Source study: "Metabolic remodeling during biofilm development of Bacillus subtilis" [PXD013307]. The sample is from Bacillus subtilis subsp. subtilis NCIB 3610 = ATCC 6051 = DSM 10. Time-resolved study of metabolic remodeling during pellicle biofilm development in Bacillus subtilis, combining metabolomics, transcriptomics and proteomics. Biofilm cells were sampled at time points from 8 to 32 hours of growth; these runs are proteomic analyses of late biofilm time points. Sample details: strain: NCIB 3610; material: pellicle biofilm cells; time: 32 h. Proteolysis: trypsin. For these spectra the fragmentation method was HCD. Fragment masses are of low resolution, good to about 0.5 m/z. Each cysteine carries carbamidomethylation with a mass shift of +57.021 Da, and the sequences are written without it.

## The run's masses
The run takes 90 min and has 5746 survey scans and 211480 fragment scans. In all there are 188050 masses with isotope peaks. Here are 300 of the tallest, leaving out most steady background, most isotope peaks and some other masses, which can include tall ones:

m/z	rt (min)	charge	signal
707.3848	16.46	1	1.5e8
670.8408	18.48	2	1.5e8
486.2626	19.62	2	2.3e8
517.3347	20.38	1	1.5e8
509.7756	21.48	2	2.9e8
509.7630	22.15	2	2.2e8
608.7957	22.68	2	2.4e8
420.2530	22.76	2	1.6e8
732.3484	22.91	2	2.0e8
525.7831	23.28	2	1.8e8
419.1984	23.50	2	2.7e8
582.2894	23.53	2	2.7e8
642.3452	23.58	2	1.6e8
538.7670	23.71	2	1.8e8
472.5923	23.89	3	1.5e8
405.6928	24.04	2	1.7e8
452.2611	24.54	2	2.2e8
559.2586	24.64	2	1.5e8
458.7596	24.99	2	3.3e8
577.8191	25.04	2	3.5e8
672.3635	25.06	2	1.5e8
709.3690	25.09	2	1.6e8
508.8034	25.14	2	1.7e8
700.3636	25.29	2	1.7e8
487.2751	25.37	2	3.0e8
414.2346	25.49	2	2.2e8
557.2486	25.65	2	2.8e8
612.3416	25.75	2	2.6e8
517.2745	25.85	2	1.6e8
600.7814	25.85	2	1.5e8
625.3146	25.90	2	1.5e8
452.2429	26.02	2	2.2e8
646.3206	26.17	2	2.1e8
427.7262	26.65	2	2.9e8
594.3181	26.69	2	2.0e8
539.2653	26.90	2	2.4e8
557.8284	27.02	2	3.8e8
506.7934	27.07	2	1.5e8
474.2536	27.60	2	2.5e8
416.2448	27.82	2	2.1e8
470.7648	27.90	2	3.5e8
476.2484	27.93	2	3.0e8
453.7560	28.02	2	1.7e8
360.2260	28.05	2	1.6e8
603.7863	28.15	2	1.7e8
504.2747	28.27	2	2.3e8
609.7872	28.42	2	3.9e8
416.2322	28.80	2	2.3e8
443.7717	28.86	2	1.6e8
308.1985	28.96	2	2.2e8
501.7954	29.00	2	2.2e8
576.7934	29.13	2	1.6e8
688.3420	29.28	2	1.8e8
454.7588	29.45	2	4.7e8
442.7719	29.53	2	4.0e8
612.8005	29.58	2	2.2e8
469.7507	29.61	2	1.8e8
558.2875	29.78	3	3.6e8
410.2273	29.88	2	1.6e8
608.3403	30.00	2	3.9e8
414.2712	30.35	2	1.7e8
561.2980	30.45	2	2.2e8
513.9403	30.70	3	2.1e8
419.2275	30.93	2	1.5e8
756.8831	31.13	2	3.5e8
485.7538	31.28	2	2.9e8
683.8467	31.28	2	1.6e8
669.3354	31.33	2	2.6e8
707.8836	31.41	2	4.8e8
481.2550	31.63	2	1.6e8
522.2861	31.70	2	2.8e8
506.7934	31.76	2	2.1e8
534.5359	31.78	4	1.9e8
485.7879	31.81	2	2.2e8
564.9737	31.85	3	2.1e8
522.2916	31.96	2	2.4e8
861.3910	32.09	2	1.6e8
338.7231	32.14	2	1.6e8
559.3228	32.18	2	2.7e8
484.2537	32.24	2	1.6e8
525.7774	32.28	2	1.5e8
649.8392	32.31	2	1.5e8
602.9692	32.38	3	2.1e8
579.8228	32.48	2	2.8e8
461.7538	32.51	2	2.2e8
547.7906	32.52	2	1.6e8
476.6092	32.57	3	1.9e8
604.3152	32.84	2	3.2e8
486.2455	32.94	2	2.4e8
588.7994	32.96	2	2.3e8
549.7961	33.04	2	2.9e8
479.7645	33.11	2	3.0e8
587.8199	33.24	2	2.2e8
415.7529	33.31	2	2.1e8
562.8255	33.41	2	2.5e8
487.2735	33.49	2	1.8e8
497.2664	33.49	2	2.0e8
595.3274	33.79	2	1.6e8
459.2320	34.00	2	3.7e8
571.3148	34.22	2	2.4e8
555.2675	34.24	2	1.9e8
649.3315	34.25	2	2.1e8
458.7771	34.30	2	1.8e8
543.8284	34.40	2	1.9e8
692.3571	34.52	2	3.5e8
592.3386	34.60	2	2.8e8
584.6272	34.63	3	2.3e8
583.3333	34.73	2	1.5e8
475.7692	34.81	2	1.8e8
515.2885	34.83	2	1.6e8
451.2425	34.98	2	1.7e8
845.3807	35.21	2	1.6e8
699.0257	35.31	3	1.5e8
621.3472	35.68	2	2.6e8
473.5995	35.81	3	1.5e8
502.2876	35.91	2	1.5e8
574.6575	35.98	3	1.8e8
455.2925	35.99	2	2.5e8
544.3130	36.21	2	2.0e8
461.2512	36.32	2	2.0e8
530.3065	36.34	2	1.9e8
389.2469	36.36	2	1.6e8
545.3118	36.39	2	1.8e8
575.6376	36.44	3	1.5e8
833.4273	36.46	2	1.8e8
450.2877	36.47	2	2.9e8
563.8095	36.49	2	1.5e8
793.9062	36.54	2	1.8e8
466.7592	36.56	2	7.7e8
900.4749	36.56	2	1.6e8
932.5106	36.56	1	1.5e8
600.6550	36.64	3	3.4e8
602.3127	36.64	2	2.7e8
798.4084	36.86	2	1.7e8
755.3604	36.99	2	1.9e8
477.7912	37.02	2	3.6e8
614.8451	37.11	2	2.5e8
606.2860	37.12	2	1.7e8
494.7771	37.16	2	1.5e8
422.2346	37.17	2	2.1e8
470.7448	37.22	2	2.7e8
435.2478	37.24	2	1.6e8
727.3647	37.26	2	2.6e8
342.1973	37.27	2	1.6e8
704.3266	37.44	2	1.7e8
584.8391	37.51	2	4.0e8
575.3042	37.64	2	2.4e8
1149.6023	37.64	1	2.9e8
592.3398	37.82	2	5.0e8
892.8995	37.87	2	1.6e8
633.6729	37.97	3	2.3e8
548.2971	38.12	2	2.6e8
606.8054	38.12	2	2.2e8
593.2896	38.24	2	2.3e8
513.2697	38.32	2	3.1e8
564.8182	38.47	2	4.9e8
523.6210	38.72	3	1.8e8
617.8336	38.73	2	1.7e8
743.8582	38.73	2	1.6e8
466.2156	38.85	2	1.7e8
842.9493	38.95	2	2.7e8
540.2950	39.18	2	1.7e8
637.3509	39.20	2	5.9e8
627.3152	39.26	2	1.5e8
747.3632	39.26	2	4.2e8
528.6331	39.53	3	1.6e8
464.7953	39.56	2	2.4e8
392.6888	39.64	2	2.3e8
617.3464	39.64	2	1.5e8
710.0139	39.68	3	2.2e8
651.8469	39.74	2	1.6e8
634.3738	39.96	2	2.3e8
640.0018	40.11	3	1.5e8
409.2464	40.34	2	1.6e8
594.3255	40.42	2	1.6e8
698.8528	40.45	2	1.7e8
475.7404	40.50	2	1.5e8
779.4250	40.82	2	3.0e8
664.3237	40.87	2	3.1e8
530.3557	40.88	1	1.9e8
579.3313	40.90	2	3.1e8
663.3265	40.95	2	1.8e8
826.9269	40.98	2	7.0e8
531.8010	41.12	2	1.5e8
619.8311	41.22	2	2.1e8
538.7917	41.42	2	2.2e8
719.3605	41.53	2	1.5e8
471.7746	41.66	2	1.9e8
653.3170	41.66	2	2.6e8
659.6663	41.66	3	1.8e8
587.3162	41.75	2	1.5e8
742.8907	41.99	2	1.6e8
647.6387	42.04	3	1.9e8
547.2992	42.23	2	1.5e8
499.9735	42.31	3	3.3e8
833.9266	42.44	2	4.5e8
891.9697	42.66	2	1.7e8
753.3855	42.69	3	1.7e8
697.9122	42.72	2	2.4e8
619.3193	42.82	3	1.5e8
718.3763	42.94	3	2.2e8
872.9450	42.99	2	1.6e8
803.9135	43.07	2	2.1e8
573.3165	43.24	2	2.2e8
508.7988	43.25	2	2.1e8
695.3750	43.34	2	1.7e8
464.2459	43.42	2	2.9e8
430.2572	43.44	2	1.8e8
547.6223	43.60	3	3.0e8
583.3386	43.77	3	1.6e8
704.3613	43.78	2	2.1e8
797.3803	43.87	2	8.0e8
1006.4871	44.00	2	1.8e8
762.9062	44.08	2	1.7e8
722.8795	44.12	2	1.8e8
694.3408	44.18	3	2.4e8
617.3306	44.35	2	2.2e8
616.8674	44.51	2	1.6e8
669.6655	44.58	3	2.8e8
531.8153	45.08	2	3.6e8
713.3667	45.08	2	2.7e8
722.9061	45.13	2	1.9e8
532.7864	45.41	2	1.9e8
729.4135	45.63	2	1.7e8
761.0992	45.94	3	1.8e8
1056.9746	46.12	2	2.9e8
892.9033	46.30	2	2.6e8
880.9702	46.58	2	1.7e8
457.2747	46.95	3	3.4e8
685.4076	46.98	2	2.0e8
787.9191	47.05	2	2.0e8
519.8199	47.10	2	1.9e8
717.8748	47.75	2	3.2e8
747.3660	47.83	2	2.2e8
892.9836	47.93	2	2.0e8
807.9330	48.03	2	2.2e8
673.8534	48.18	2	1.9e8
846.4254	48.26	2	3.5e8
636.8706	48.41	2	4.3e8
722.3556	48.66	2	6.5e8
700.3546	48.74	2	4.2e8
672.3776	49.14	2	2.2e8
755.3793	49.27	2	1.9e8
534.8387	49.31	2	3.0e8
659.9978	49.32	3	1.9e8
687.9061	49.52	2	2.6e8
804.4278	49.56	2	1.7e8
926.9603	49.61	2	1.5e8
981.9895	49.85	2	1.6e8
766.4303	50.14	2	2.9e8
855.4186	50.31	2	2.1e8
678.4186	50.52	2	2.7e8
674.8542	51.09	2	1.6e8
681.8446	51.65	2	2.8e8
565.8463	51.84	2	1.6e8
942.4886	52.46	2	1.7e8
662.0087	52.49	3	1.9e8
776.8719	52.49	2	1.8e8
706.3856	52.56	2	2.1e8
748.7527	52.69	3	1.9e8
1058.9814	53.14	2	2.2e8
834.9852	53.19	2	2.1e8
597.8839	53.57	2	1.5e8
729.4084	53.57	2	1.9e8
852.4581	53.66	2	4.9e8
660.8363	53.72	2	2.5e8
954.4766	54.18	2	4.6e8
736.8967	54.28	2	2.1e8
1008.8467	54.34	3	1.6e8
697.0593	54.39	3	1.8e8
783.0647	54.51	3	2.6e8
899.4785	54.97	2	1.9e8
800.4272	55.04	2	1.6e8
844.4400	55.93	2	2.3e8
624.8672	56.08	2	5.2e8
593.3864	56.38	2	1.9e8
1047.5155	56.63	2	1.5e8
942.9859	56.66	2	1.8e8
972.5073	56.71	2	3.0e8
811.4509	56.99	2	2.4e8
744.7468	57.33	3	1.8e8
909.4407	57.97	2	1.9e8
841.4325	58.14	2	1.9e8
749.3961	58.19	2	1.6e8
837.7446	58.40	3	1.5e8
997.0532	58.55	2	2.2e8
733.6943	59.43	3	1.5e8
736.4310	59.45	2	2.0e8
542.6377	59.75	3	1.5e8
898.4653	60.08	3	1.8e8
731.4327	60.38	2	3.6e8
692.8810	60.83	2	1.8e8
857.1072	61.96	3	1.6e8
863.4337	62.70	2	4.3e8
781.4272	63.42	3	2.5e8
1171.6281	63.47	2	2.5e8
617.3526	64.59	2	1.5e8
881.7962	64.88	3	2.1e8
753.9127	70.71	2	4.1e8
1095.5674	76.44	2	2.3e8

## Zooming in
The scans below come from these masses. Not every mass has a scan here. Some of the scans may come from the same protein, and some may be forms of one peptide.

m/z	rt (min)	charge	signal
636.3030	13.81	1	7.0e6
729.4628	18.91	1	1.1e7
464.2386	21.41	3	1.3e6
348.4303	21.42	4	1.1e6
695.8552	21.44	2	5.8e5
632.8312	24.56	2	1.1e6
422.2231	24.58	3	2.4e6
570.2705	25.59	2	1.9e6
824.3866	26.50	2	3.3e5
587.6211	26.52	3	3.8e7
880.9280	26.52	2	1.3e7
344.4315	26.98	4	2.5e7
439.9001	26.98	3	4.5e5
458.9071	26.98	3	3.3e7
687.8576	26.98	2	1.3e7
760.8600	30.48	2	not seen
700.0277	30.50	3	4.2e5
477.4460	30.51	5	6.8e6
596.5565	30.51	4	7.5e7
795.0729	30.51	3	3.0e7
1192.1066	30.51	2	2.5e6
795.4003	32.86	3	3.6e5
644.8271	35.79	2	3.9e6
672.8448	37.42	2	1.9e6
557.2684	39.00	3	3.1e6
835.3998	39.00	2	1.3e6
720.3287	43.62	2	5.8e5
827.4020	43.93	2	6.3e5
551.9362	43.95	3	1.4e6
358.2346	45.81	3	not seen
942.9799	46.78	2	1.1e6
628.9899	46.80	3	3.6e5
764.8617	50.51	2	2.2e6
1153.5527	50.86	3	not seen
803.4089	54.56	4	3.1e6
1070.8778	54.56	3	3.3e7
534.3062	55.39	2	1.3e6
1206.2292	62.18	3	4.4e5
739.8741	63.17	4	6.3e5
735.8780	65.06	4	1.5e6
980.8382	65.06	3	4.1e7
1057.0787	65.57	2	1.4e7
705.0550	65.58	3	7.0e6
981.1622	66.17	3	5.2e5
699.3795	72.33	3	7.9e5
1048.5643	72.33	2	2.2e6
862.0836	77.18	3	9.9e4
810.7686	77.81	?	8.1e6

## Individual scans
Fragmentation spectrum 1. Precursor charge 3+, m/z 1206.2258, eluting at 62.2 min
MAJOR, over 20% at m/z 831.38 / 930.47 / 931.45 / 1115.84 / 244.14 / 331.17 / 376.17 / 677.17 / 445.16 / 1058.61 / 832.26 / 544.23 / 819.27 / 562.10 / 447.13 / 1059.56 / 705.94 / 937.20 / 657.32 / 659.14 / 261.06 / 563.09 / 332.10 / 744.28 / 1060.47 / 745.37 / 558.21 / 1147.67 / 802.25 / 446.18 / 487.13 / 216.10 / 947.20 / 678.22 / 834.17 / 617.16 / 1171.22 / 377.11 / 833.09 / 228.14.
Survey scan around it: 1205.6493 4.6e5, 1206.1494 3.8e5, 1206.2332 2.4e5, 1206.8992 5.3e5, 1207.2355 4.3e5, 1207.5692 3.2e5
Candidate peptides:
* NTDPDYLQSLLQPYDADDMEAYQVSSLVNSPK	0.90
Protein: Abasic site processing protein YoqW (yoqW, O31916)
Ion assignments:
b2+ 216.10
y2+ 244.14
y3+ 331.17
y4+ 445.16
y4+ iso1 446.18
y5+ 544.23
y6+ 657.32
y7+ 744.28
b7-NH3+ 802.25
b7+ 819.27
y8+ 831.38
y8+ iso1 832.26
y9+ 930.47
b8+ 947.20
y10+ 1058.61
y10+ iso1 1059.56

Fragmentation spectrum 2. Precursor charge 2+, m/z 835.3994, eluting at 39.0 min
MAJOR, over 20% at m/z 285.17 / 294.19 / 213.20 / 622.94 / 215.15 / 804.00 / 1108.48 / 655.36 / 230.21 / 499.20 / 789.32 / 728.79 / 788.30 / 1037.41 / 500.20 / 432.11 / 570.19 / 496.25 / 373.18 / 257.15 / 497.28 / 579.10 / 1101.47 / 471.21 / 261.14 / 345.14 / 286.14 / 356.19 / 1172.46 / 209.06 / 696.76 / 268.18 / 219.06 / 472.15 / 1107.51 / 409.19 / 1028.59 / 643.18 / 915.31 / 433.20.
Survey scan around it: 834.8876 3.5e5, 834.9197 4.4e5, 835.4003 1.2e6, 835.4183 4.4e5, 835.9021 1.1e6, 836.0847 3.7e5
Candidate peptides:
* TIFHAGDTALFSDM(ox)K	0.99
Protein: UPF0173 metal-dependent hydrolase YtkL (ytkL, Q795U4)
Ion assignments:
b2+ 215.15
y2+ 294.19
y3+ 409.19
y4+ 496.25
b4+ 499.20
b5+ 570.19
y5+ 643.18

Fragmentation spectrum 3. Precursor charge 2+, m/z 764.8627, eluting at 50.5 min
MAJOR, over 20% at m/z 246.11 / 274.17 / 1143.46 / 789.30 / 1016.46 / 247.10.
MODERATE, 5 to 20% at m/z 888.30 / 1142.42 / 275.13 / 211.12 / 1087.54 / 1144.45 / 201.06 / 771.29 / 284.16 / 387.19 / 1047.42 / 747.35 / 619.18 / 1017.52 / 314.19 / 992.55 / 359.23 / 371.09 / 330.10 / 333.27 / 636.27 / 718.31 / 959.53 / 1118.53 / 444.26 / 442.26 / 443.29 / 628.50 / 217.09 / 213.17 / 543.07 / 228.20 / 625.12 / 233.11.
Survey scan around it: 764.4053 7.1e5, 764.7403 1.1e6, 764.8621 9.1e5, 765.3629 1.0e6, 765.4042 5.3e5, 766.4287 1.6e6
Candidate peptides:
* CIIPADSFYEWK	0.90
Protein: Abasic site processing protein YoqW (yoqW, O31916) (or a close relative)
Ion assignments:
a2+ 246.11
b2+ 274.17
y2+ 333.27
a3+ 359.23
b3+ 387.19
y3-H2O+ 444.26
y4+ 625.12
y10++ 628.50
y9+ 1142.42

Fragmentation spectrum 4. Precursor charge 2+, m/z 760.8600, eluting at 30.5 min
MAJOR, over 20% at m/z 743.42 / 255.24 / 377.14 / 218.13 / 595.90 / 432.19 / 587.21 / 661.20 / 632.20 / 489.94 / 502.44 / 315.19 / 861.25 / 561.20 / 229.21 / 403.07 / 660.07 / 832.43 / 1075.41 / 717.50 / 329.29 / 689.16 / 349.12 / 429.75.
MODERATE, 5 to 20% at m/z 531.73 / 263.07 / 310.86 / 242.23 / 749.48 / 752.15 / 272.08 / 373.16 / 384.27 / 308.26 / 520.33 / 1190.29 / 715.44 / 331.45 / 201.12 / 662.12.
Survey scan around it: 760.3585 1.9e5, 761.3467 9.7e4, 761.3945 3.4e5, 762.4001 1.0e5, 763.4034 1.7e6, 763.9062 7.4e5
Candidate peptides:
* GHNDHVGDTEQIAK	0.98
Protein: UPF0173 metal-dependent hydrolase YtkL (ytkL, Q795U4)
Ion assignments:
y2-NH3+ 201.12
y2+ 218.13
y3+ 331.45
y7++ 403.07
b10++ 531.73
b5+ 561.20
b11++ 595.90
a6+ 632.20
b6+ 660.07
y6+ or a7+ 689.16
b7+ 717.50
p-H2O++ 752.15
b8+ 832.43
y8+ 861.25
b11+ 1190.29

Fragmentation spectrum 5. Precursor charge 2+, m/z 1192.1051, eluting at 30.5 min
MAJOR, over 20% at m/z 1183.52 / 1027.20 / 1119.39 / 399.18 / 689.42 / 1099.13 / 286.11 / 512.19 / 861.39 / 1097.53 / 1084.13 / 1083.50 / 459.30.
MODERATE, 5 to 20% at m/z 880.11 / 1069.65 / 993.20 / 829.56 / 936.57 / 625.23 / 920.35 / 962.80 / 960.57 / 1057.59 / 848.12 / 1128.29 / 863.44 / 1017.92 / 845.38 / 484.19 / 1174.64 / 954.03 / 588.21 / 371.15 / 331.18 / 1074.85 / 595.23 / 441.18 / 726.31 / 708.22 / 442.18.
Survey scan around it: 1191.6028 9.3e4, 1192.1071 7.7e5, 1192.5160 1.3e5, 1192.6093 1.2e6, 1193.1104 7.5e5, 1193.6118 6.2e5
Against scan 4, the neutral mass is about 862.49 Da heavier. Recurring here: that scan's y3+ and y8+. Shifted by that mass, divided by the ion's charge: that scan's b11++ to 1027.20 (b19++ here).
Candidate peptides:
* ADVILLTHGHNDHVGDTEQIAK	0.99
Protein: UPF0173 metal-dependent hydrolase YtkL (ytkL, Q795U4)
Ion assignments:
b3+ 286.11
y3+ 331.18
a4+ 371.15
b4+ 399.18
y4-H2O+ 441.18
y4+ 459.30
a5+ 484.19
b5+ 512.19
y5+ 588.21
b6+ 625.23
y6+ 689.42
b7+ 726.31
y15++ 829.56
b8-H2O+ 845.38
b16++ 848.12
y8+ 861.39
b8+ 863.44
y16++ 880.11
b9+ 920.35
y17++ 936.57
y9+ 960.57
y18++ 993.20
b19++ 1027.20
b10+ 1057.59
b20++ 1083.50
y10+ 1097.53
y20++ 1099.13

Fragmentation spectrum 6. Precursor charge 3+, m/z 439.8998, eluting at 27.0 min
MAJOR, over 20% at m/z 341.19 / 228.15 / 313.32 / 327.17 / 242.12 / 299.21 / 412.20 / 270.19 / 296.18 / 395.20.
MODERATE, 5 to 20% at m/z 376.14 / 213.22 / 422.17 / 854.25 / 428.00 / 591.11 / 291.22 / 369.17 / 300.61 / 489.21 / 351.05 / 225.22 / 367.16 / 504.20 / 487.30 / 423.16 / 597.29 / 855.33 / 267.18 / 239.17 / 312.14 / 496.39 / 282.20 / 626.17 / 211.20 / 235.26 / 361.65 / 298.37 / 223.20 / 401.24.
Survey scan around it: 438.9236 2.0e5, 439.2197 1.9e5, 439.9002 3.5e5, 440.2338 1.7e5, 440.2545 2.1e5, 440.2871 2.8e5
Candidate peptides:
* LNVHPMHIGGSR	0.98
Protein: UPF0173 metal-dependent hydrolase YtkL (ytkL, Q795U4)
Ion assignments:
b2+ 228.15
a3+ 299.21
b3+ 327.17
y4+ 376.14
y8++ 428.00
y9-H2O++ 487.30
y5+ 489.21
y9++ 496.39
y6+ 626.17
y8+ 854.25
y8+ iso1 855.33

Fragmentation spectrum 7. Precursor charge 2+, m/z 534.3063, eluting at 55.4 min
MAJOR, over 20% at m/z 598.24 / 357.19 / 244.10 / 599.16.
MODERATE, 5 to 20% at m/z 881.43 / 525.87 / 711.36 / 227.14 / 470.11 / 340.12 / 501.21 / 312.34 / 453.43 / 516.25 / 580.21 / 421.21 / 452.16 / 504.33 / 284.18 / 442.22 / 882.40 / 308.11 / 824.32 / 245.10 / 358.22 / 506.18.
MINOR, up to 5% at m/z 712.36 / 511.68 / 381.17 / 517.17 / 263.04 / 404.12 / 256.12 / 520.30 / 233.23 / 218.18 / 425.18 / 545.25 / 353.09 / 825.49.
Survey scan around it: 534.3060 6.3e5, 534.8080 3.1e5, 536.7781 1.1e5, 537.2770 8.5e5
Candidate peptides:
* WGLIPPWAK	0.99
Protein: Abasic site processing protein YoqW (yoqW, O31916) (or a close relative)
Ion assignments:
y2+ 218.18
b2+ 244.10
b3-NH3+ 340.12
b3+ 357.19
b3+ iso1 358.22
y3+ 404.12
a4+ 442.22
b4-H2O+ 452.16
b4+ 470.11
y4+ 501.21
y5-H2O+ 580.21
y5+ 598.24
y5+ iso1 599.16
y6+ 711.36
y6+ iso1 712.36
y8+ 881.43
y8+ iso1 882.40

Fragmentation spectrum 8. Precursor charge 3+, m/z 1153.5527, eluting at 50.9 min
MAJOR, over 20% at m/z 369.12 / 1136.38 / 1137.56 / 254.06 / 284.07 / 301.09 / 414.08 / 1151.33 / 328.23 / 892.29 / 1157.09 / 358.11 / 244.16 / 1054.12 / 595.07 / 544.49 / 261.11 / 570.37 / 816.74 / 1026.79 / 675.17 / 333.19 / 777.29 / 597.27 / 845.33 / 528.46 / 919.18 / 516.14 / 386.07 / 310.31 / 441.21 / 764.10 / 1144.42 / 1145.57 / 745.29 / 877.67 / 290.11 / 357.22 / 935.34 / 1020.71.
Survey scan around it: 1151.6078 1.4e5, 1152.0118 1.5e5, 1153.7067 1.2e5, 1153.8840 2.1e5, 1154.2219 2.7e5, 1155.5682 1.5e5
Candidate peptides: not identified

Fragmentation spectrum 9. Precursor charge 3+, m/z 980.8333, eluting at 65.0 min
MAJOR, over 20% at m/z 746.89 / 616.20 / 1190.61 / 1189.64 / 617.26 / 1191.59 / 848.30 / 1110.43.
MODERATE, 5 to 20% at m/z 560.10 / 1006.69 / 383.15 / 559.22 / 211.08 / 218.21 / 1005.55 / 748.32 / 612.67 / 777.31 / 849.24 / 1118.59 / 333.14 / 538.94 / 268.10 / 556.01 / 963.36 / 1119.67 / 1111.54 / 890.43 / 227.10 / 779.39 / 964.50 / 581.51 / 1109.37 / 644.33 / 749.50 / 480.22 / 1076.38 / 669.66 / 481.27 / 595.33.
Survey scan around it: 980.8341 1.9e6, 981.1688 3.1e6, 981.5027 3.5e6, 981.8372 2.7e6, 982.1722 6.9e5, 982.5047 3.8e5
Candidate peptides:
* LIGELNHIDLAFLPIGDNFTMGPEDAK	0.99
Protein: UPF0173 metal-dependent hydrolase YtkL (ytkL, Q795U4)
Ion assignments:
y2+ 218.21
b2+ 227.10
y3+ 333.14
y5+ 559.22
b10++ 560.10
b11++ 595.33
y11++ 612.67
y6+ 616.20
y6+ iso1 617.26
b7+ 777.31
y8+ 848.30
y8+ iso1 849.24
b8+ 890.43
b9+ 1005.55
y10+ 1109.37
b10+ 1118.59
b10+ iso1 1119.67
b11+ 1189.64

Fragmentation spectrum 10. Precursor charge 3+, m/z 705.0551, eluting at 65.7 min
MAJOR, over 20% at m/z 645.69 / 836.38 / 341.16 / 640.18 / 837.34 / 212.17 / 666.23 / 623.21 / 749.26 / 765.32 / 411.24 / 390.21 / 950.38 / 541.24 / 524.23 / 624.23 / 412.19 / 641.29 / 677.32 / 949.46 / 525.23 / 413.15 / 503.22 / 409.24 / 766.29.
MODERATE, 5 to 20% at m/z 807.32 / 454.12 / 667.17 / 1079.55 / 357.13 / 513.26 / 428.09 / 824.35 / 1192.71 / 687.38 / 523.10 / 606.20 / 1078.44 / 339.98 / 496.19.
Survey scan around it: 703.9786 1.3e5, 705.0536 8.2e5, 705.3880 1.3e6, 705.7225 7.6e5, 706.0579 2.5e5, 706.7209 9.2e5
Candidate peptides:
* QNNALVIAPNELAVYLGWK	0.99
Protein: UPF0173 metal-dependent hydrolase YtkL (ytkL, Q795U4)
Ion assignments:
b3-NH3+ 339.98
b3+ 357.13
y3+ 390.21
b4+ 428.09
y4+ 503.22
b5-H2O+ 523.10
b5-NH3+ 524.23
b5+ 541.24
b6-NH3+ 623.21
b6+ 640.18
b6+ iso1 641.29
y11++ 645.69
y5+ 666.23
y5+ iso1 667.17
y6+ 765.32
y6+ iso1 766.29
b8-NH3+ 807.32
b8+ 824.35
y7+ 836.38
y7+ iso1 837.34
y8+ 949.46
y9+ 1078.44
y10+ 1192.71

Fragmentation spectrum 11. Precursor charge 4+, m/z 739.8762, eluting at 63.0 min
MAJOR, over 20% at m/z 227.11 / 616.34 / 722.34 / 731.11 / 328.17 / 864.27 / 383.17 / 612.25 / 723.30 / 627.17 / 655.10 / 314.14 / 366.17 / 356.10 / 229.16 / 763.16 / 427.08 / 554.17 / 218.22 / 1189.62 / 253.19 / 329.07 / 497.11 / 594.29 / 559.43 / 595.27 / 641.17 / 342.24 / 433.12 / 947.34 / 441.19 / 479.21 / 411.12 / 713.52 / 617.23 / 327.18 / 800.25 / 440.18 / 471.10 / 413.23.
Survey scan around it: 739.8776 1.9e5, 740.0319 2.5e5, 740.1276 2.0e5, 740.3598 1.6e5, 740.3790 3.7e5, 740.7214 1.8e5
Compared with scan 9, the neutral mass is about 16.00 Da heavier. Shared peaks include that scan's b2+, b11+, y2+, y5+ and y6+. Shifted by that mass: that scan's y8+ to 864.27.
Candidate peptides:
* LIGELNHIDLAFLPIGDNFTM(ox)GPEDAK	0.90
Protein: UPF0173 metal-dependent hydrolase YtkL (ytkL, Q795U4)
Ion assignments:
y2+ 218.22
b2+ 227.11
b4+ 413.23
y5+ 559.43
y6+ 616.34
y6+ iso1 617.23
y7+ 763.16
y8+ 864.27
b11+ 1189.62

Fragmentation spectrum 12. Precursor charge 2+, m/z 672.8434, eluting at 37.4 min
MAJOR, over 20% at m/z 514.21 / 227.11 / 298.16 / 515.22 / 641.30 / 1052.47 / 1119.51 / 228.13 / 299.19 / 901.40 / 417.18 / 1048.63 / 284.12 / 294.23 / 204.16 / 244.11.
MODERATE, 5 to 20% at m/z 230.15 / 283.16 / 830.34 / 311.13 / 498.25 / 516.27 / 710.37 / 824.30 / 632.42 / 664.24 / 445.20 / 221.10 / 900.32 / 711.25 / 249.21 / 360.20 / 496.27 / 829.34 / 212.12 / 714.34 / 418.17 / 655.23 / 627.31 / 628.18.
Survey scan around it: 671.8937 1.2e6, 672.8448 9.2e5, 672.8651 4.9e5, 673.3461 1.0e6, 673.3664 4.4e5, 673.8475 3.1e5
Candidate peptides:
* PEAFADSLPGGVGK	0.99
Protein: UPF0173 metal-dependent hydrolase YtkL (ytkL, Q795U4)
Ion assignments:
y2+ 204.16
b2+ 227.11
b3+ 298.16
y4+ 360.20
y5+ or a4+ 417.18
b4+ 445.20
y6-H2O+ 496.27
b5-H2O+ 498.25
y6+ 514.21
b5+ 516.27
y7+ 627.31
y8+ 714.34
y9+ 829.34

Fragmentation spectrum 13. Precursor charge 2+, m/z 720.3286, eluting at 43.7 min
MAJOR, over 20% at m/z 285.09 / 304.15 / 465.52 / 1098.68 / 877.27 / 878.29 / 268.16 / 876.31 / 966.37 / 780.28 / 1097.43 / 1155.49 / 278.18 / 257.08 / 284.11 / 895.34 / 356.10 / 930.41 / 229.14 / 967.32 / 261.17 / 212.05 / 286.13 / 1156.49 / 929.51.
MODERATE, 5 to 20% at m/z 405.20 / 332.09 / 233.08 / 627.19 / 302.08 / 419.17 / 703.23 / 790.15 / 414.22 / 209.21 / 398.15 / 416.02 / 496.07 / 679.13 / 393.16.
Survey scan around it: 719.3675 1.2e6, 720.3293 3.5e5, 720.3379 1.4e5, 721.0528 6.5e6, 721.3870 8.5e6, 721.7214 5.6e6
Candidate peptides: unidentified

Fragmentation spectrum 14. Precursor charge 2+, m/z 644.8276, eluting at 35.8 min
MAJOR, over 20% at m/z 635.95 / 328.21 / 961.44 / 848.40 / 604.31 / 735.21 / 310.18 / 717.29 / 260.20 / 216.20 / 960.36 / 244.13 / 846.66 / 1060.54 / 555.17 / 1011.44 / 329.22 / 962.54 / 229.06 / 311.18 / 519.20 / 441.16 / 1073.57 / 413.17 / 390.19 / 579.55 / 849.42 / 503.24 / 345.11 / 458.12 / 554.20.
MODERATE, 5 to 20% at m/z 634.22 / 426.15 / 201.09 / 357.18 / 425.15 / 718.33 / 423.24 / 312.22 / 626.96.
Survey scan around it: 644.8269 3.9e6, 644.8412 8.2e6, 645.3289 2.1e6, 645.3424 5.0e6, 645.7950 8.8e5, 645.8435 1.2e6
Candidate peptides:
* MPVILTDENEK	0.99
Protein: Abasic site processing protein YoqW (yoqW, O31916)
Ion assignments:
a2+ 201.09
b2+ 229.06
b3-H2O+ 310.18
b3+ 328.21
y3+ 390.19
a4+ 413.17
b4-H2O+ 423.24
y7++ 425.15
b4+ 441.16
y4+ 519.20
b5+ 554.20
y10++ 579.55
y5+ 634.22
p-H2O++ 635.95
y6+ 735.21
y7+ 848.40
y7+ iso1 849.42
y8+ 961.44
y8+ iso1 962.54
y9+ 1060.54

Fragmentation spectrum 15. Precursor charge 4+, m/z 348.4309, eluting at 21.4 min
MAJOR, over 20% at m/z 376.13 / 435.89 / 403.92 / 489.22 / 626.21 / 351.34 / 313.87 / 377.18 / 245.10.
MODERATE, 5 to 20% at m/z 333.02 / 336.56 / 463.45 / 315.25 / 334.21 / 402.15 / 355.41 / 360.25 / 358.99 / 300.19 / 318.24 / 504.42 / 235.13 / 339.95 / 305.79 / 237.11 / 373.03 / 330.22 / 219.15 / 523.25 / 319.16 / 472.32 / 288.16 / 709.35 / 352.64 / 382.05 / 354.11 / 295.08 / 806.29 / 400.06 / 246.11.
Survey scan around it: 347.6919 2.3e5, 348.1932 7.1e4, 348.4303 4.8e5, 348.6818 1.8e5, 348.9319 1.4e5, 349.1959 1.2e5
Relative to scan 6, the neutral mass is about 73.02 Da heavier. Recurring here: that scan's y4+, y5+ and y6+.
Candidate peptides:
* GLNVHPM(ox)HIGGSR	0.99
Protein: UPF0173 metal-dependent hydrolase YtkL (ytkL, Q795U4)
Ion assignments:
y2-NH3+ or y5++ 245.10
y6++ 313.87
y4+ 376.13
y4+ iso1 377.18
y8++ 435.89
y5+ 489.22
y9++ 504.42
y6+ 626.21

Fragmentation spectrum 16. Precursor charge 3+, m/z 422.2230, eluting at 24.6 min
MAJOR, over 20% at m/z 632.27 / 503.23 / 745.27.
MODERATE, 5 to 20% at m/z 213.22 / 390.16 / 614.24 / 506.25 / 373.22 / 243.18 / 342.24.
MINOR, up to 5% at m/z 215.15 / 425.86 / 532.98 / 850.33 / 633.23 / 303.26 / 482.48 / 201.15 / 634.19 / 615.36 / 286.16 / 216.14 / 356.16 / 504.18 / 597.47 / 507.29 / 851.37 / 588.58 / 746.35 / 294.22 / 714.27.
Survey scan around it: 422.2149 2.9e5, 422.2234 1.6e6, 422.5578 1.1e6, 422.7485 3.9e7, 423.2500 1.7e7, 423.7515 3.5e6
Candidate peptides:
* AETLSEKPSFR	0.99
Protein: Abasic site processing protein YoqW (yoqW, O31916)
Ion assignments:
y6-H2O++ 373.22
y7++ 425.86
y4+ 506.25
y4+ iso1 507.29
y9++ 532.98
y6-H2O+ 745.27
y6-H2O+ iso1 746.35
y7+ 850.33
y7+ iso1 851.37

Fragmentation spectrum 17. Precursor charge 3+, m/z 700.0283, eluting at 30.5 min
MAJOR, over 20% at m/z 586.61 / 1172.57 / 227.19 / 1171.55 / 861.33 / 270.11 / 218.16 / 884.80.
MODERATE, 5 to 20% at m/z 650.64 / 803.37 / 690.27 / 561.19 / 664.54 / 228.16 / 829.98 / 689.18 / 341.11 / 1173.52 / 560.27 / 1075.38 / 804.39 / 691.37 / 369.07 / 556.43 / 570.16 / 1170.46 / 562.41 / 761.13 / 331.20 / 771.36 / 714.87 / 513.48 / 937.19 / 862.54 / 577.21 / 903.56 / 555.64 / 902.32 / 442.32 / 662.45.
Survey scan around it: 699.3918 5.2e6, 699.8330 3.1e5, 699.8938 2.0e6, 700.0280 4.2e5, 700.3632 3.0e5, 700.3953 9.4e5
Against scan 5, the neutral mass is about 285.13 Da lighter. The two peak together, so the shorter may have broken off the longer in the ion source. Recurring here: scan 5's y3+ and y8+. Moved by the same mass, divided by the ion's charge: that scan's b5+ to 227.19 (b2+ here), b19++ to 884.80 (b16++ here).
Candidate peptides:
* ILLTHGHNDHVGDTEQIAK	0.90
Protein: UPF0173 metal-dependent hydrolase YtkL (ytkL, Q795U4)
Ion assignments:
y2+ 218.16
b2+ 227.19
y3+ 331.20
b5-H2O+ 560.27
y16+++ 586.61
y18+++ 662.45
y14++ 761.13
y7+ 804.39
y8+ 861.33
b16++ 884.80

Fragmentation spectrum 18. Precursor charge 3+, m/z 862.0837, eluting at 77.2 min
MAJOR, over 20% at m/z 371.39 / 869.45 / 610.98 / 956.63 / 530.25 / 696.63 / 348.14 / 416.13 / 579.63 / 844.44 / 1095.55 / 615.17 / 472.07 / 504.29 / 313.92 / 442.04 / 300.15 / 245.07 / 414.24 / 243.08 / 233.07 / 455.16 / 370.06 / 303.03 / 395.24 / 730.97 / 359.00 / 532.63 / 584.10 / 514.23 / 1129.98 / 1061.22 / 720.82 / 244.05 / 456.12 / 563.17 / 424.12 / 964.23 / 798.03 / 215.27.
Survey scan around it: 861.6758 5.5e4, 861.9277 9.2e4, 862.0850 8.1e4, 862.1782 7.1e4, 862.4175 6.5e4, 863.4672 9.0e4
Candidate peptides: unassigned

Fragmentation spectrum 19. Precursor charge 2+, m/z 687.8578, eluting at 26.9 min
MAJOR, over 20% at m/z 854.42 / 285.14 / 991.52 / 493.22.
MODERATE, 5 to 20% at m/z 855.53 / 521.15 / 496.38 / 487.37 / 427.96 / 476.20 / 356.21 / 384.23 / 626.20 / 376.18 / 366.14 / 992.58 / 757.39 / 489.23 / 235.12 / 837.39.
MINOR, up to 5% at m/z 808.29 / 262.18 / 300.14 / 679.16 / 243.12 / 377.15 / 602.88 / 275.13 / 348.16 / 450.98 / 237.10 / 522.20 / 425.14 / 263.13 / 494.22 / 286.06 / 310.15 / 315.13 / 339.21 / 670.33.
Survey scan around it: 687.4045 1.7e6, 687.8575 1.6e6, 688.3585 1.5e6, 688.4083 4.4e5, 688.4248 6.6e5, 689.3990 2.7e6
Against scan 15, this peptide measures about 15.99 Da lighter. Shared peaks include scan 15's y4+ and y5+. Moved by the same mass, divided by the ion's charge: that scan's y8++ to 427.96, y9++ to 496.38.
Candidate peptides:
* GLNVHPMHIGGSR	0.99
Protein: UPF0173 metal-dependent hydrolase YtkL (ytkL, Q795U4)
Ion assignments:
y2+ 262.18
b3+ 285.14
a4+ 356.21
b4-H2O+ 366.14
y4+ 376.18
b4+ 384.23
y8++ 427.96
y9-H2O++ 487.37
y5+ 489.23
a5+ 493.22
y9++ 496.38
b5+ 521.15
b5+ iso1 522.20
y11++ 602.88
y7+ 757.39
y8-NH3+ 837.39
y8+ 854.42
y8+ iso1 855.53
y9+ 991.52
y9+ iso1 992.58

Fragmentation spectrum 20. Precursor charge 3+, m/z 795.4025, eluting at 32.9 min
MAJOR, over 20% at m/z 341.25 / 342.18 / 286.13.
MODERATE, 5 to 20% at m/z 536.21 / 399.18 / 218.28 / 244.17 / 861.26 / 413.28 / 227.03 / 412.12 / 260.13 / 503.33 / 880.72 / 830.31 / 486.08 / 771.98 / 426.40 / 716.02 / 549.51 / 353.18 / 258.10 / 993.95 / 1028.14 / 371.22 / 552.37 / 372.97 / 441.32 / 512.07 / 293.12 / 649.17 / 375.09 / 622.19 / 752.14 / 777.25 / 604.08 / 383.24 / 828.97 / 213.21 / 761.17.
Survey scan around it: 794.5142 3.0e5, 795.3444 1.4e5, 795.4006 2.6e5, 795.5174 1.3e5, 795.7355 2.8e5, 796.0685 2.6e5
Against scan 5, this peptide measures about 0.99 Da heavier. Shared peaks include that scan's b3+, b4+ and y8+.
Candidate peptides:
* ADVILLTHGHN(deam)DHVGDTEQIAK	0.80
Protein: UPF0173 metal-dependent hydrolase YtkL (ytkL, Q795U4), if the peptide is right
Ion assignments:
y2+ 218.28
a3+ 258.10
b3+ 286.13
a4+ 371.22
b4+ 399.18
y4-H2O+ 441.32
y10++ 549.51
y14++ 761.17
y21+++ 771.98
y15++ 830.31
y8+ 861.26
y16++ 880.72
y18++ 993.95

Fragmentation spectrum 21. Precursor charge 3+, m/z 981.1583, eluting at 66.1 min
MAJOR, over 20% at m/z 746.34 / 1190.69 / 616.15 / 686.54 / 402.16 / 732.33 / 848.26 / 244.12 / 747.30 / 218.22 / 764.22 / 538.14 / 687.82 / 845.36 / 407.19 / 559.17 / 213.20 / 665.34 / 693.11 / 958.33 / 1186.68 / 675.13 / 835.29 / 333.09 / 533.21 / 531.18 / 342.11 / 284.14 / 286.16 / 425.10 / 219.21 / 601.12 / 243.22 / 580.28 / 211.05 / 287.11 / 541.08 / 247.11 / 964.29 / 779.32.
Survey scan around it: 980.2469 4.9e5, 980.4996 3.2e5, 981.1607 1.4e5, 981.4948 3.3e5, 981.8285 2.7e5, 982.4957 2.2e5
Compared with scan 9, the neutral mass is about 0.97 Da heavier. Recurring here: that scan's y2+, y3+, y5+, y6+ and y8+.
Candidate peptides:
* LIGELN(deam)HIDLAFLPIGDNFTMGPEDAK	0.75
Protein: UPF0173 metal-dependent hydrolase YtkL (ytkL, Q795U4), if the peptide is right
Ion assignments:
y2+ 218.22
b3+ 284.14
y3+ 333.09
y5+ 559.17
y6+ 616.15
y14++ 746.34
y7+ 747.30
y8+ 848.26
b11+ 1190.69

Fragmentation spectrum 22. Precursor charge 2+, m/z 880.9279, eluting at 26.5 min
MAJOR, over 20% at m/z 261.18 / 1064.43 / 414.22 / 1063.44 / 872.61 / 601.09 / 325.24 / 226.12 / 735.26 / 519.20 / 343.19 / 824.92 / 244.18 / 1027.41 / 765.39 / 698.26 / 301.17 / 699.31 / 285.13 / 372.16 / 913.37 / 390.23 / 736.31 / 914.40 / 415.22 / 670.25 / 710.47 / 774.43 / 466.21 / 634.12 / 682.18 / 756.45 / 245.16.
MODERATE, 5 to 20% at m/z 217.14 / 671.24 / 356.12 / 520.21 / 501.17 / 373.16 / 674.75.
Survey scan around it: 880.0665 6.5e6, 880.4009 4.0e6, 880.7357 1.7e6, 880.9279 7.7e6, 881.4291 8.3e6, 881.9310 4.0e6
Candidate peptides:
* LTQAFHGSAITDEENK	0.99
Protein: UPF0173 metal-dependent hydrolase YtkL (ytkL, Q795U4)
Ion assignments:
y2+ 261.18
b3-H2O+ 325.24
b3+ 343.19
y3-H2O+ 372.16
y3+ 390.23
b4+ 414.22
y4-H2O+ 501.17
y4+ 519.20
y5+ 634.12
a6+ 670.25
y12++ 674.75
b6+ 698.26
y6+ 735.26
b9+ 913.37
y10+ 1063.44

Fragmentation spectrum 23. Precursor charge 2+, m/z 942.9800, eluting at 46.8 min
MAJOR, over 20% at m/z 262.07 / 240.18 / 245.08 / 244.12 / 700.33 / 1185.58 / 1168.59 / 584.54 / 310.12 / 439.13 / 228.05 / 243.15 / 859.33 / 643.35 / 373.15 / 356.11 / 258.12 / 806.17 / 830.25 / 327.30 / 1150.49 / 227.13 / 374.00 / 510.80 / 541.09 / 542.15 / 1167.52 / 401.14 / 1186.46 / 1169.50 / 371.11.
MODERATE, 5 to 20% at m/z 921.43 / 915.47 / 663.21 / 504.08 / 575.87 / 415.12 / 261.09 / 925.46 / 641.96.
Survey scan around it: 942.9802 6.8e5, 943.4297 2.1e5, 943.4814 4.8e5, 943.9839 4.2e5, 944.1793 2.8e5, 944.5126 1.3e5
Candidate peptides:
* QVVPVHYNTFPVIEQD	0.90
Protein: UPF0173 metal-dependent hydrolase YtkL (ytkL, Q795U4)
Ion assignments:
b2+ 228.05
y2-H2O+ or y4-NH3++ 244.12
y2-NH3+ 245.08
y2+ 262.07
b3-NH3+ 310.12
b3+ 327.30
y3-H2O+ 373.15
y4+ 504.08
b11++ 641.96
b6-NH3+ 643.35
y6+ 700.33
b10-H2O+ 1167.52
b10-NH3+ 1168.59
b10-NH3+ iso1 1169.50
b10+ 1185.58
b10+ iso1 1186.46

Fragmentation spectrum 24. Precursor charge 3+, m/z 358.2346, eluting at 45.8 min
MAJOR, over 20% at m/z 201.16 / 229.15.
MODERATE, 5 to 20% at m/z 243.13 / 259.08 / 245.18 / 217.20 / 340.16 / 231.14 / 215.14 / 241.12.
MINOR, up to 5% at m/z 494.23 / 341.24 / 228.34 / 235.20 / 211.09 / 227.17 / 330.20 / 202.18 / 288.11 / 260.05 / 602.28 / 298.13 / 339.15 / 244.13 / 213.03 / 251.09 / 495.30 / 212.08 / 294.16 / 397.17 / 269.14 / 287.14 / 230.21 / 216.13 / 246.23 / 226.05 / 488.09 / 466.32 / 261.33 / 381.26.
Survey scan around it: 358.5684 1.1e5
Candidate peptides: not identified

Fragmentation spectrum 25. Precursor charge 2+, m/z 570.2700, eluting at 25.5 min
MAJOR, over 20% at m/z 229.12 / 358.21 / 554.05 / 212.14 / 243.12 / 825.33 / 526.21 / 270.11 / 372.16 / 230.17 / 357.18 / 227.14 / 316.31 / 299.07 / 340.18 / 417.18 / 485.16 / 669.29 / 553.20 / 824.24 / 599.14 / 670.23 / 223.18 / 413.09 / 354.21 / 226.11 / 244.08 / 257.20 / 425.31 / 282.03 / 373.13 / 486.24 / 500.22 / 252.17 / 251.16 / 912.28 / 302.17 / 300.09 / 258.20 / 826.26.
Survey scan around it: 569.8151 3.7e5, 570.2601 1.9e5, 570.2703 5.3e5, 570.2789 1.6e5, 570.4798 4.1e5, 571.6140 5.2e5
Candidate peptides:
* NNSPELIESH	0.99
Protein: Abasic site processing protein YoqW (yoqW, O31916)
Ion assignments:
b2-NH3+ 212.14
y2-NH3+ 226.11
b2+ 229.12
y2+ 243.12
b3-NH3+ 299.07
b3+ 316.31
y3-H2O+ 354.21
y3+ 372.16
b4+ 413.09
y4+ 485.16
y7+ 824.24

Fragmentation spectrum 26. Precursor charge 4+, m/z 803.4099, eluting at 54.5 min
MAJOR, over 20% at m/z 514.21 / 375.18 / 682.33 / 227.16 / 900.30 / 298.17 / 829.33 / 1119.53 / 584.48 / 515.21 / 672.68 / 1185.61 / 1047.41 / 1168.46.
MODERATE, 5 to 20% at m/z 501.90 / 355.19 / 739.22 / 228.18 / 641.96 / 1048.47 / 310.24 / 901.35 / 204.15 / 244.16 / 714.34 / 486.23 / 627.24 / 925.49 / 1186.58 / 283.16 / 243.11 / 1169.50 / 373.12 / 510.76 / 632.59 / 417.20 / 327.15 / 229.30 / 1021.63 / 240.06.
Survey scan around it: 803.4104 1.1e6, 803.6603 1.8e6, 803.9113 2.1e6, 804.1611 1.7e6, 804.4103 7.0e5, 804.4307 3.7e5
Compared with scan 23, the neutral mass is about 1325.67 Da heavier. Recurring here: scan 23's b3+, b10+ and b11++.
Candidate peptides:
* QVVPVHYNTFPVIEQDPEAFADSLPGGVGK	0.90
Protein: UPF0173 metal-dependent hydrolase YtkL (ytkL, Q795U4)
Ion assignments:
y2+ 204.15
b3+ 327.15
y5+ 417.20
y6+ 514.21
y6+ iso1 515.21
y7+ 627.24
b11++ 641.96
y14++ 672.68
b12-H2O++ 682.33
y8+ 714.34
y9+ 829.33
y10+ 900.30
y10+ iso1 901.35
y11+ 1047.41
y11+ iso1 1048.47
b10-NH3+ 1168.46
b10-NH3+ iso1 1169.50
b10+ 1185.61
b10+ iso1 1186.58

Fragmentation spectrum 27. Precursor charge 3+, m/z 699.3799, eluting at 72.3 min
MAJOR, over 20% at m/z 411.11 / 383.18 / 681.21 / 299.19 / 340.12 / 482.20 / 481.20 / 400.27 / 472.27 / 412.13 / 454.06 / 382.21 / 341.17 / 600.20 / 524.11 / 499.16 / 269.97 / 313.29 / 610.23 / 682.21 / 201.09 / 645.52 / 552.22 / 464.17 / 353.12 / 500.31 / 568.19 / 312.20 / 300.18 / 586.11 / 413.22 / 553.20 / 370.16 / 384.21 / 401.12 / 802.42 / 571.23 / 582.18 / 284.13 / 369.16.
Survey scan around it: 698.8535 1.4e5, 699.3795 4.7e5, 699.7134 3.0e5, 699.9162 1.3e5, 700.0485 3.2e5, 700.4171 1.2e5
Compared with scan 10, this peptide measures about 17.03 Da lighter. The peaks in common include that scan's y11++. Shifted by that mass: scan 10's b3+ to 340.12, b4+ to 411.11, b5+ to 524.11.
Candidate peptides:
* (pyro)-QNNALVIAPNELAVYLGWK	0.90
Protein: UPF0173 metal-dependent hydrolase YtkL (ytkL, Q795U4)
Ion assignments:
b3+ 340.12
b7++ 369.16
b4+ 411.11
b5+ 524.11
y11++ 645.52
y12++ 681.21

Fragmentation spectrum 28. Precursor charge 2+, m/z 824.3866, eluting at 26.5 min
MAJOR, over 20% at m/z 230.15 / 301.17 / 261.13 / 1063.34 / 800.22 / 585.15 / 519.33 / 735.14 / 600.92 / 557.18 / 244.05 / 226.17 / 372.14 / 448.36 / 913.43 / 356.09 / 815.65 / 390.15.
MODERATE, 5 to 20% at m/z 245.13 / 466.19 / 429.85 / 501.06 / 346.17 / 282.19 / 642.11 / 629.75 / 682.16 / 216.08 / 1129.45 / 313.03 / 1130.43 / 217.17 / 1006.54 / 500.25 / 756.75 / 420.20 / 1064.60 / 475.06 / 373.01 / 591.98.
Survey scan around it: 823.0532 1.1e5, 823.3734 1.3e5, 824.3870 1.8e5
Compared with scan 22, this peptide measures about 113.08 Da lighter. The two peak together, so the shorter may have broken off the longer in the ion source. Recurring here: that scan's y2+, y3+, y4+, y6+ and y10+. Moved by the same mass: that scan's b3+ to 230.15 (b2+ here), b4+ to 301.17 (b3+ here), b6+ to 585.15 (b5+ here), b9+ to 800.22 (b8+ here).
Candidate peptides:
* TQAFHGSAITDEENK	0.99
Protein: UPF0173 metal-dependent hydrolase YtkL (ytkL, Q795U4)
Ion assignments:
b2+ 230.15
y2-NH3+ 244.05
y2+ 261.13
b3+ 301.17
y3-H2O+ 372.14
y3+ 390.15
a4+ 420.20
b4+ 448.36
y4+ 519.33
a5+ 557.18
b5+ 585.15
y11++ 600.92
b12++ 629.75
b6+ 642.11
y6+ 735.14
b8+ 800.22
p-H2O++ 815.65
b9+ 913.43
y9+ 1006.54
y10+ 1063.34
b11+ 1129.45

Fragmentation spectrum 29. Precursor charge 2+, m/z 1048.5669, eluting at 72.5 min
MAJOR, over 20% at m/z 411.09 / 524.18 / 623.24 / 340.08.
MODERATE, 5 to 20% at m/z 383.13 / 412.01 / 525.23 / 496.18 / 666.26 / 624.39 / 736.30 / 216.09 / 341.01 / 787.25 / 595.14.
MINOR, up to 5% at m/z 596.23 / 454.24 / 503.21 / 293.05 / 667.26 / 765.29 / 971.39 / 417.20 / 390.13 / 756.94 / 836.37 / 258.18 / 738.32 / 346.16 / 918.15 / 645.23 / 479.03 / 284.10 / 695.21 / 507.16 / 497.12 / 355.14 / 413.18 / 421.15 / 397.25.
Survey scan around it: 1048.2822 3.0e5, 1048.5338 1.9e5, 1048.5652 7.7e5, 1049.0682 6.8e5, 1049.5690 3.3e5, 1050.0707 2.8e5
Same neutral mass as scan 27, at another charge and at about the same time. Recurring here: scan 27's b3+, b4+, b5+ and y11++.
Candidate peptides:
* (pyro)-QNNALVIAPNELAVYLGWK	0.99
Protein: UPF0173 metal-dependent hydrolase YtkL (ytkL, Q795U4)
Ion assignments:
b3+ 340.08
a4+ 383.13
y3+ 390.13
b4+ 411.09
b4+ iso1 412.01
a5+ 496.18
y4+ 503.21
b5-NH3+ 507.16
b5+ 524.18
b5+ iso1 525.23
b6+ 623.24
b6+ iso1 624.39
y11++ 645.23
y5+ 666.26
y5+ iso1 667.26
b7+ 736.30
y6+ 765.29
y7+ 836.37

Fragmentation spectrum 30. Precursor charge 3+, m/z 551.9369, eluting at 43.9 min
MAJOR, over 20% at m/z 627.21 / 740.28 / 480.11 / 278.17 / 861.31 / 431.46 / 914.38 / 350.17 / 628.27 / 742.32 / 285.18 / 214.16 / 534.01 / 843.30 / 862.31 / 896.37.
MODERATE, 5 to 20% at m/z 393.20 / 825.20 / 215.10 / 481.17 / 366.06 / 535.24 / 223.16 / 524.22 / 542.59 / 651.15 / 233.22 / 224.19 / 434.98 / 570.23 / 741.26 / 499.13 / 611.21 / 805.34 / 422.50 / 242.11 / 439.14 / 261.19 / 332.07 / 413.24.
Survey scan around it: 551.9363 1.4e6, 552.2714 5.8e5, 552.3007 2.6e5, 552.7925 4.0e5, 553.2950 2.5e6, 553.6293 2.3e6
Relative to scan 2, this peptide measures about 16.00 Da lighter. The peaks in common include scan 2's b4+ and b5+. Moved by the same mass: that scan's y2+ to 278.17, y3+ to 393.20, y4+ to 480.11, y5+ to 627.21.
Candidate peptides:
* TIFHAGDTALFSDMK	0.99
Protein: UPF0173 metal-dependent hydrolase YtkL (ytkL, Q795U4)
Ion assignments:
y2+ 278.17
y3+ 393.20
b8-H2O++ 413.24
y12+++ 431.46
y4+ 480.11
b4+ 499.13
y10++ 542.59
b5+ 570.23
y5+ 627.21
y5+ iso1 628.27
y6+ 740.28
y6+ iso1 741.26
b7+ 742.32
b8+ 843.30
b9-H2O+ 896.37
b9+ 914.38

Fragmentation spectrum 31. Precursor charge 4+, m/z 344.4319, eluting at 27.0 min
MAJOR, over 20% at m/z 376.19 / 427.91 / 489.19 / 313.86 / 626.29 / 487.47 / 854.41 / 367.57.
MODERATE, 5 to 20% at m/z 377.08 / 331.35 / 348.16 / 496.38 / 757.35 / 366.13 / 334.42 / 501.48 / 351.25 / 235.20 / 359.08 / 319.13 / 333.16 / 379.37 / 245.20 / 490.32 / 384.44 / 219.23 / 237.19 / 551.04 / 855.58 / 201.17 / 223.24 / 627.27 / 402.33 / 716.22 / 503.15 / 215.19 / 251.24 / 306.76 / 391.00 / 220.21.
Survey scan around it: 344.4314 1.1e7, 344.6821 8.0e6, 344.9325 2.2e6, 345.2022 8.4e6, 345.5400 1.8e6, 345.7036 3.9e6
The same neutral mass as scan 19, at another charge and at about the same time. Recurring here: that scan's y4+, y5+, y7+, y8+, y8++ and y9++.
Candidate peptides:
* GLNVHPMHIGGSR	0.99
Protein: UPF0173 metal-dependent hydrolase YtkL (ytkL, Q795U4)
Ion assignments:
y5++ or y2-NH3+ 245.20
y6++ 313.86
y3+ 319.13
y9+++ 331.35
y4+ 376.19
y4+ iso1 377.08
y7++ 379.37
y11+++ 402.33
y8++ 427.91
y5+ 489.19
y5+ iso1 490.32
y9++ 496.38
b5-H2O+ 503.15
y6+ 626.29
y6+ iso1 627.27
y7+ 757.35
y8+ 854.41
y8+ iso1 855.58

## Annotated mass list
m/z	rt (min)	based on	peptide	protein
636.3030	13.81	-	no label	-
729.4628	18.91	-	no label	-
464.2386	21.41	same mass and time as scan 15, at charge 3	GLNVHPM(ox)HIGGSR	ytkL
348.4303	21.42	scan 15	GLNVHPM(ox)HIGGSR	ytkL
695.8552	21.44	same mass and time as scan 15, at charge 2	GLNVHPM(ox)HIGGSR	ytkL
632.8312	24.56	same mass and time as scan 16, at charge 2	AETLSEKPSFR	yoqW
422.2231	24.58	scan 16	AETLSEKPSFR	yoqW
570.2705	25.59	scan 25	NNSPELIESH	yoqW
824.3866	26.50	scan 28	TQAFHGSAITDEENK	ytkL
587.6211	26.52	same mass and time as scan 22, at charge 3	LTQAFHGSAITDEENK	ytkL
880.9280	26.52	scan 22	LTQAFHGSAITDEENK	ytkL
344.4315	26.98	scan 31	GLNVHPMHIGGSR	ytkL
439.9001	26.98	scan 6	LNVHPMHIGGSR	ytkL
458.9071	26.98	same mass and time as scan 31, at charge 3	GLNVHPMHIGGSR	ytkL
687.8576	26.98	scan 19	GLNVHPMHIGGSR	ytkL
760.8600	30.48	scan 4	GHNDHVGDTEQIAK	ytkL
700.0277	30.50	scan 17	ILLTHGHNDHVGDTEQIAK	ytkL
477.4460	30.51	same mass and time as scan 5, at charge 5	ADVILLTHGHNDHVGDTEQIAK	ytkL
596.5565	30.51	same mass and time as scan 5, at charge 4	ADVILLTHGHNDHVGDTEQIAK	ytkL
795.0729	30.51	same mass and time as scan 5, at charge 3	ADVILLTHGHNDHVGDTEQIAK	ytkL
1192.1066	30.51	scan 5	ADVILLTHGHNDHVGDTEQIAK	ytkL
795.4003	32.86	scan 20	ADVILLTHGHN(deam)DHVGDTEQIAK (uncertain)	ytkL, if the peptide is right
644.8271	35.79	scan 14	MPVILTDENEK	yoqW
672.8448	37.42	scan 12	PEAFADSLPGGVGK	ytkL
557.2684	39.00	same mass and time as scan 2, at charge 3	TIFHAGDTALFSDM(ox)K	ytkL
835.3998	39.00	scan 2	TIFHAGDTALFSDM(ox)K	ytkL
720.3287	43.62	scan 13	no label	-
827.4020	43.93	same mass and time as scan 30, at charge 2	TIFHAGDTALFSDMK	ytkL
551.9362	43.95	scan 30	TIFHAGDTALFSDMK	ytkL
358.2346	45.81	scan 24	no label	-
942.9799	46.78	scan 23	QVVPVHYNTFPVIEQD	ytkL
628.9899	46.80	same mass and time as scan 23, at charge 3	QVVPVHYNTFPVIEQD	ytkL
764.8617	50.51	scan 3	CIIPADSFYEWK	yoqW (or a close relative)
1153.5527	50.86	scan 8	no label	-
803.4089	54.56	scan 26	QVVPVHYNTFPVIEQDPEAFADSLPGGVGK	ytkL
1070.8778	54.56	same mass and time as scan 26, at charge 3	QVVPVHYNTFPVIEQDPEAFADSLPGGVGK	ytkL
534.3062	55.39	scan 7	WGLIPPWAK	yoqW (or a close relative)
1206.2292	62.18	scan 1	NTDPDYLQSLLQPYDADDMEAYQVSSLVNSPK	yoqW
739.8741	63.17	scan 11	LIGELNHIDLAFLPIGDNFTM(ox)GPEDAK	ytkL
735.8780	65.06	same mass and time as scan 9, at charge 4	LIGELNHIDLAFLPIGDNFTMGPEDAK	ytkL
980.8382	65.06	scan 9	LIGELNHIDLAFLPIGDNFTMGPEDAK	ytkL
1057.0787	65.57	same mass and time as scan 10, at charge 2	QNNALVIAPNELAVYLGWK	ytkL
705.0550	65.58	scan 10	QNNALVIAPNELAVYLGWK	ytkL
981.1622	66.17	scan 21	LIGELN(deam)HIDLAFLPIGDNFTMGPEDAK (uncertain)	ytkL, if the peptide is right
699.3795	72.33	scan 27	(pyro)-QNNALVIAPNELAVYLGWK	ytkL
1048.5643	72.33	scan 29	(pyro)-QNNALVIAPNELAVYLGWK	ytkL
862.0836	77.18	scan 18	no label	-
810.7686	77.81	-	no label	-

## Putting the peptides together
- Scans 1, 3, 7, 14, 16 and 25: 6 peptides of Abasic site processing protein YoqW (yoqW, O31916). These scans cover residues 58-66, 79-89, 97-108, 166-176 and 183-224 of its 224 residues. 2 of the peptides could also come from a close relative.
- Scans 2, 4, 5, 6, 9, 10, 11, 12, 15, 17, 19, 22, 23, 26, 27, 28, 29, 30 and 31: 13 peptides of UPF0173 metal-dependent hydrolase YtkL (ytkL, Q795U4). These scans cover residues 41-94, 103-118, 137-178 and 188-217 of its 227 residues. Scans 20 and 21 may belong here too.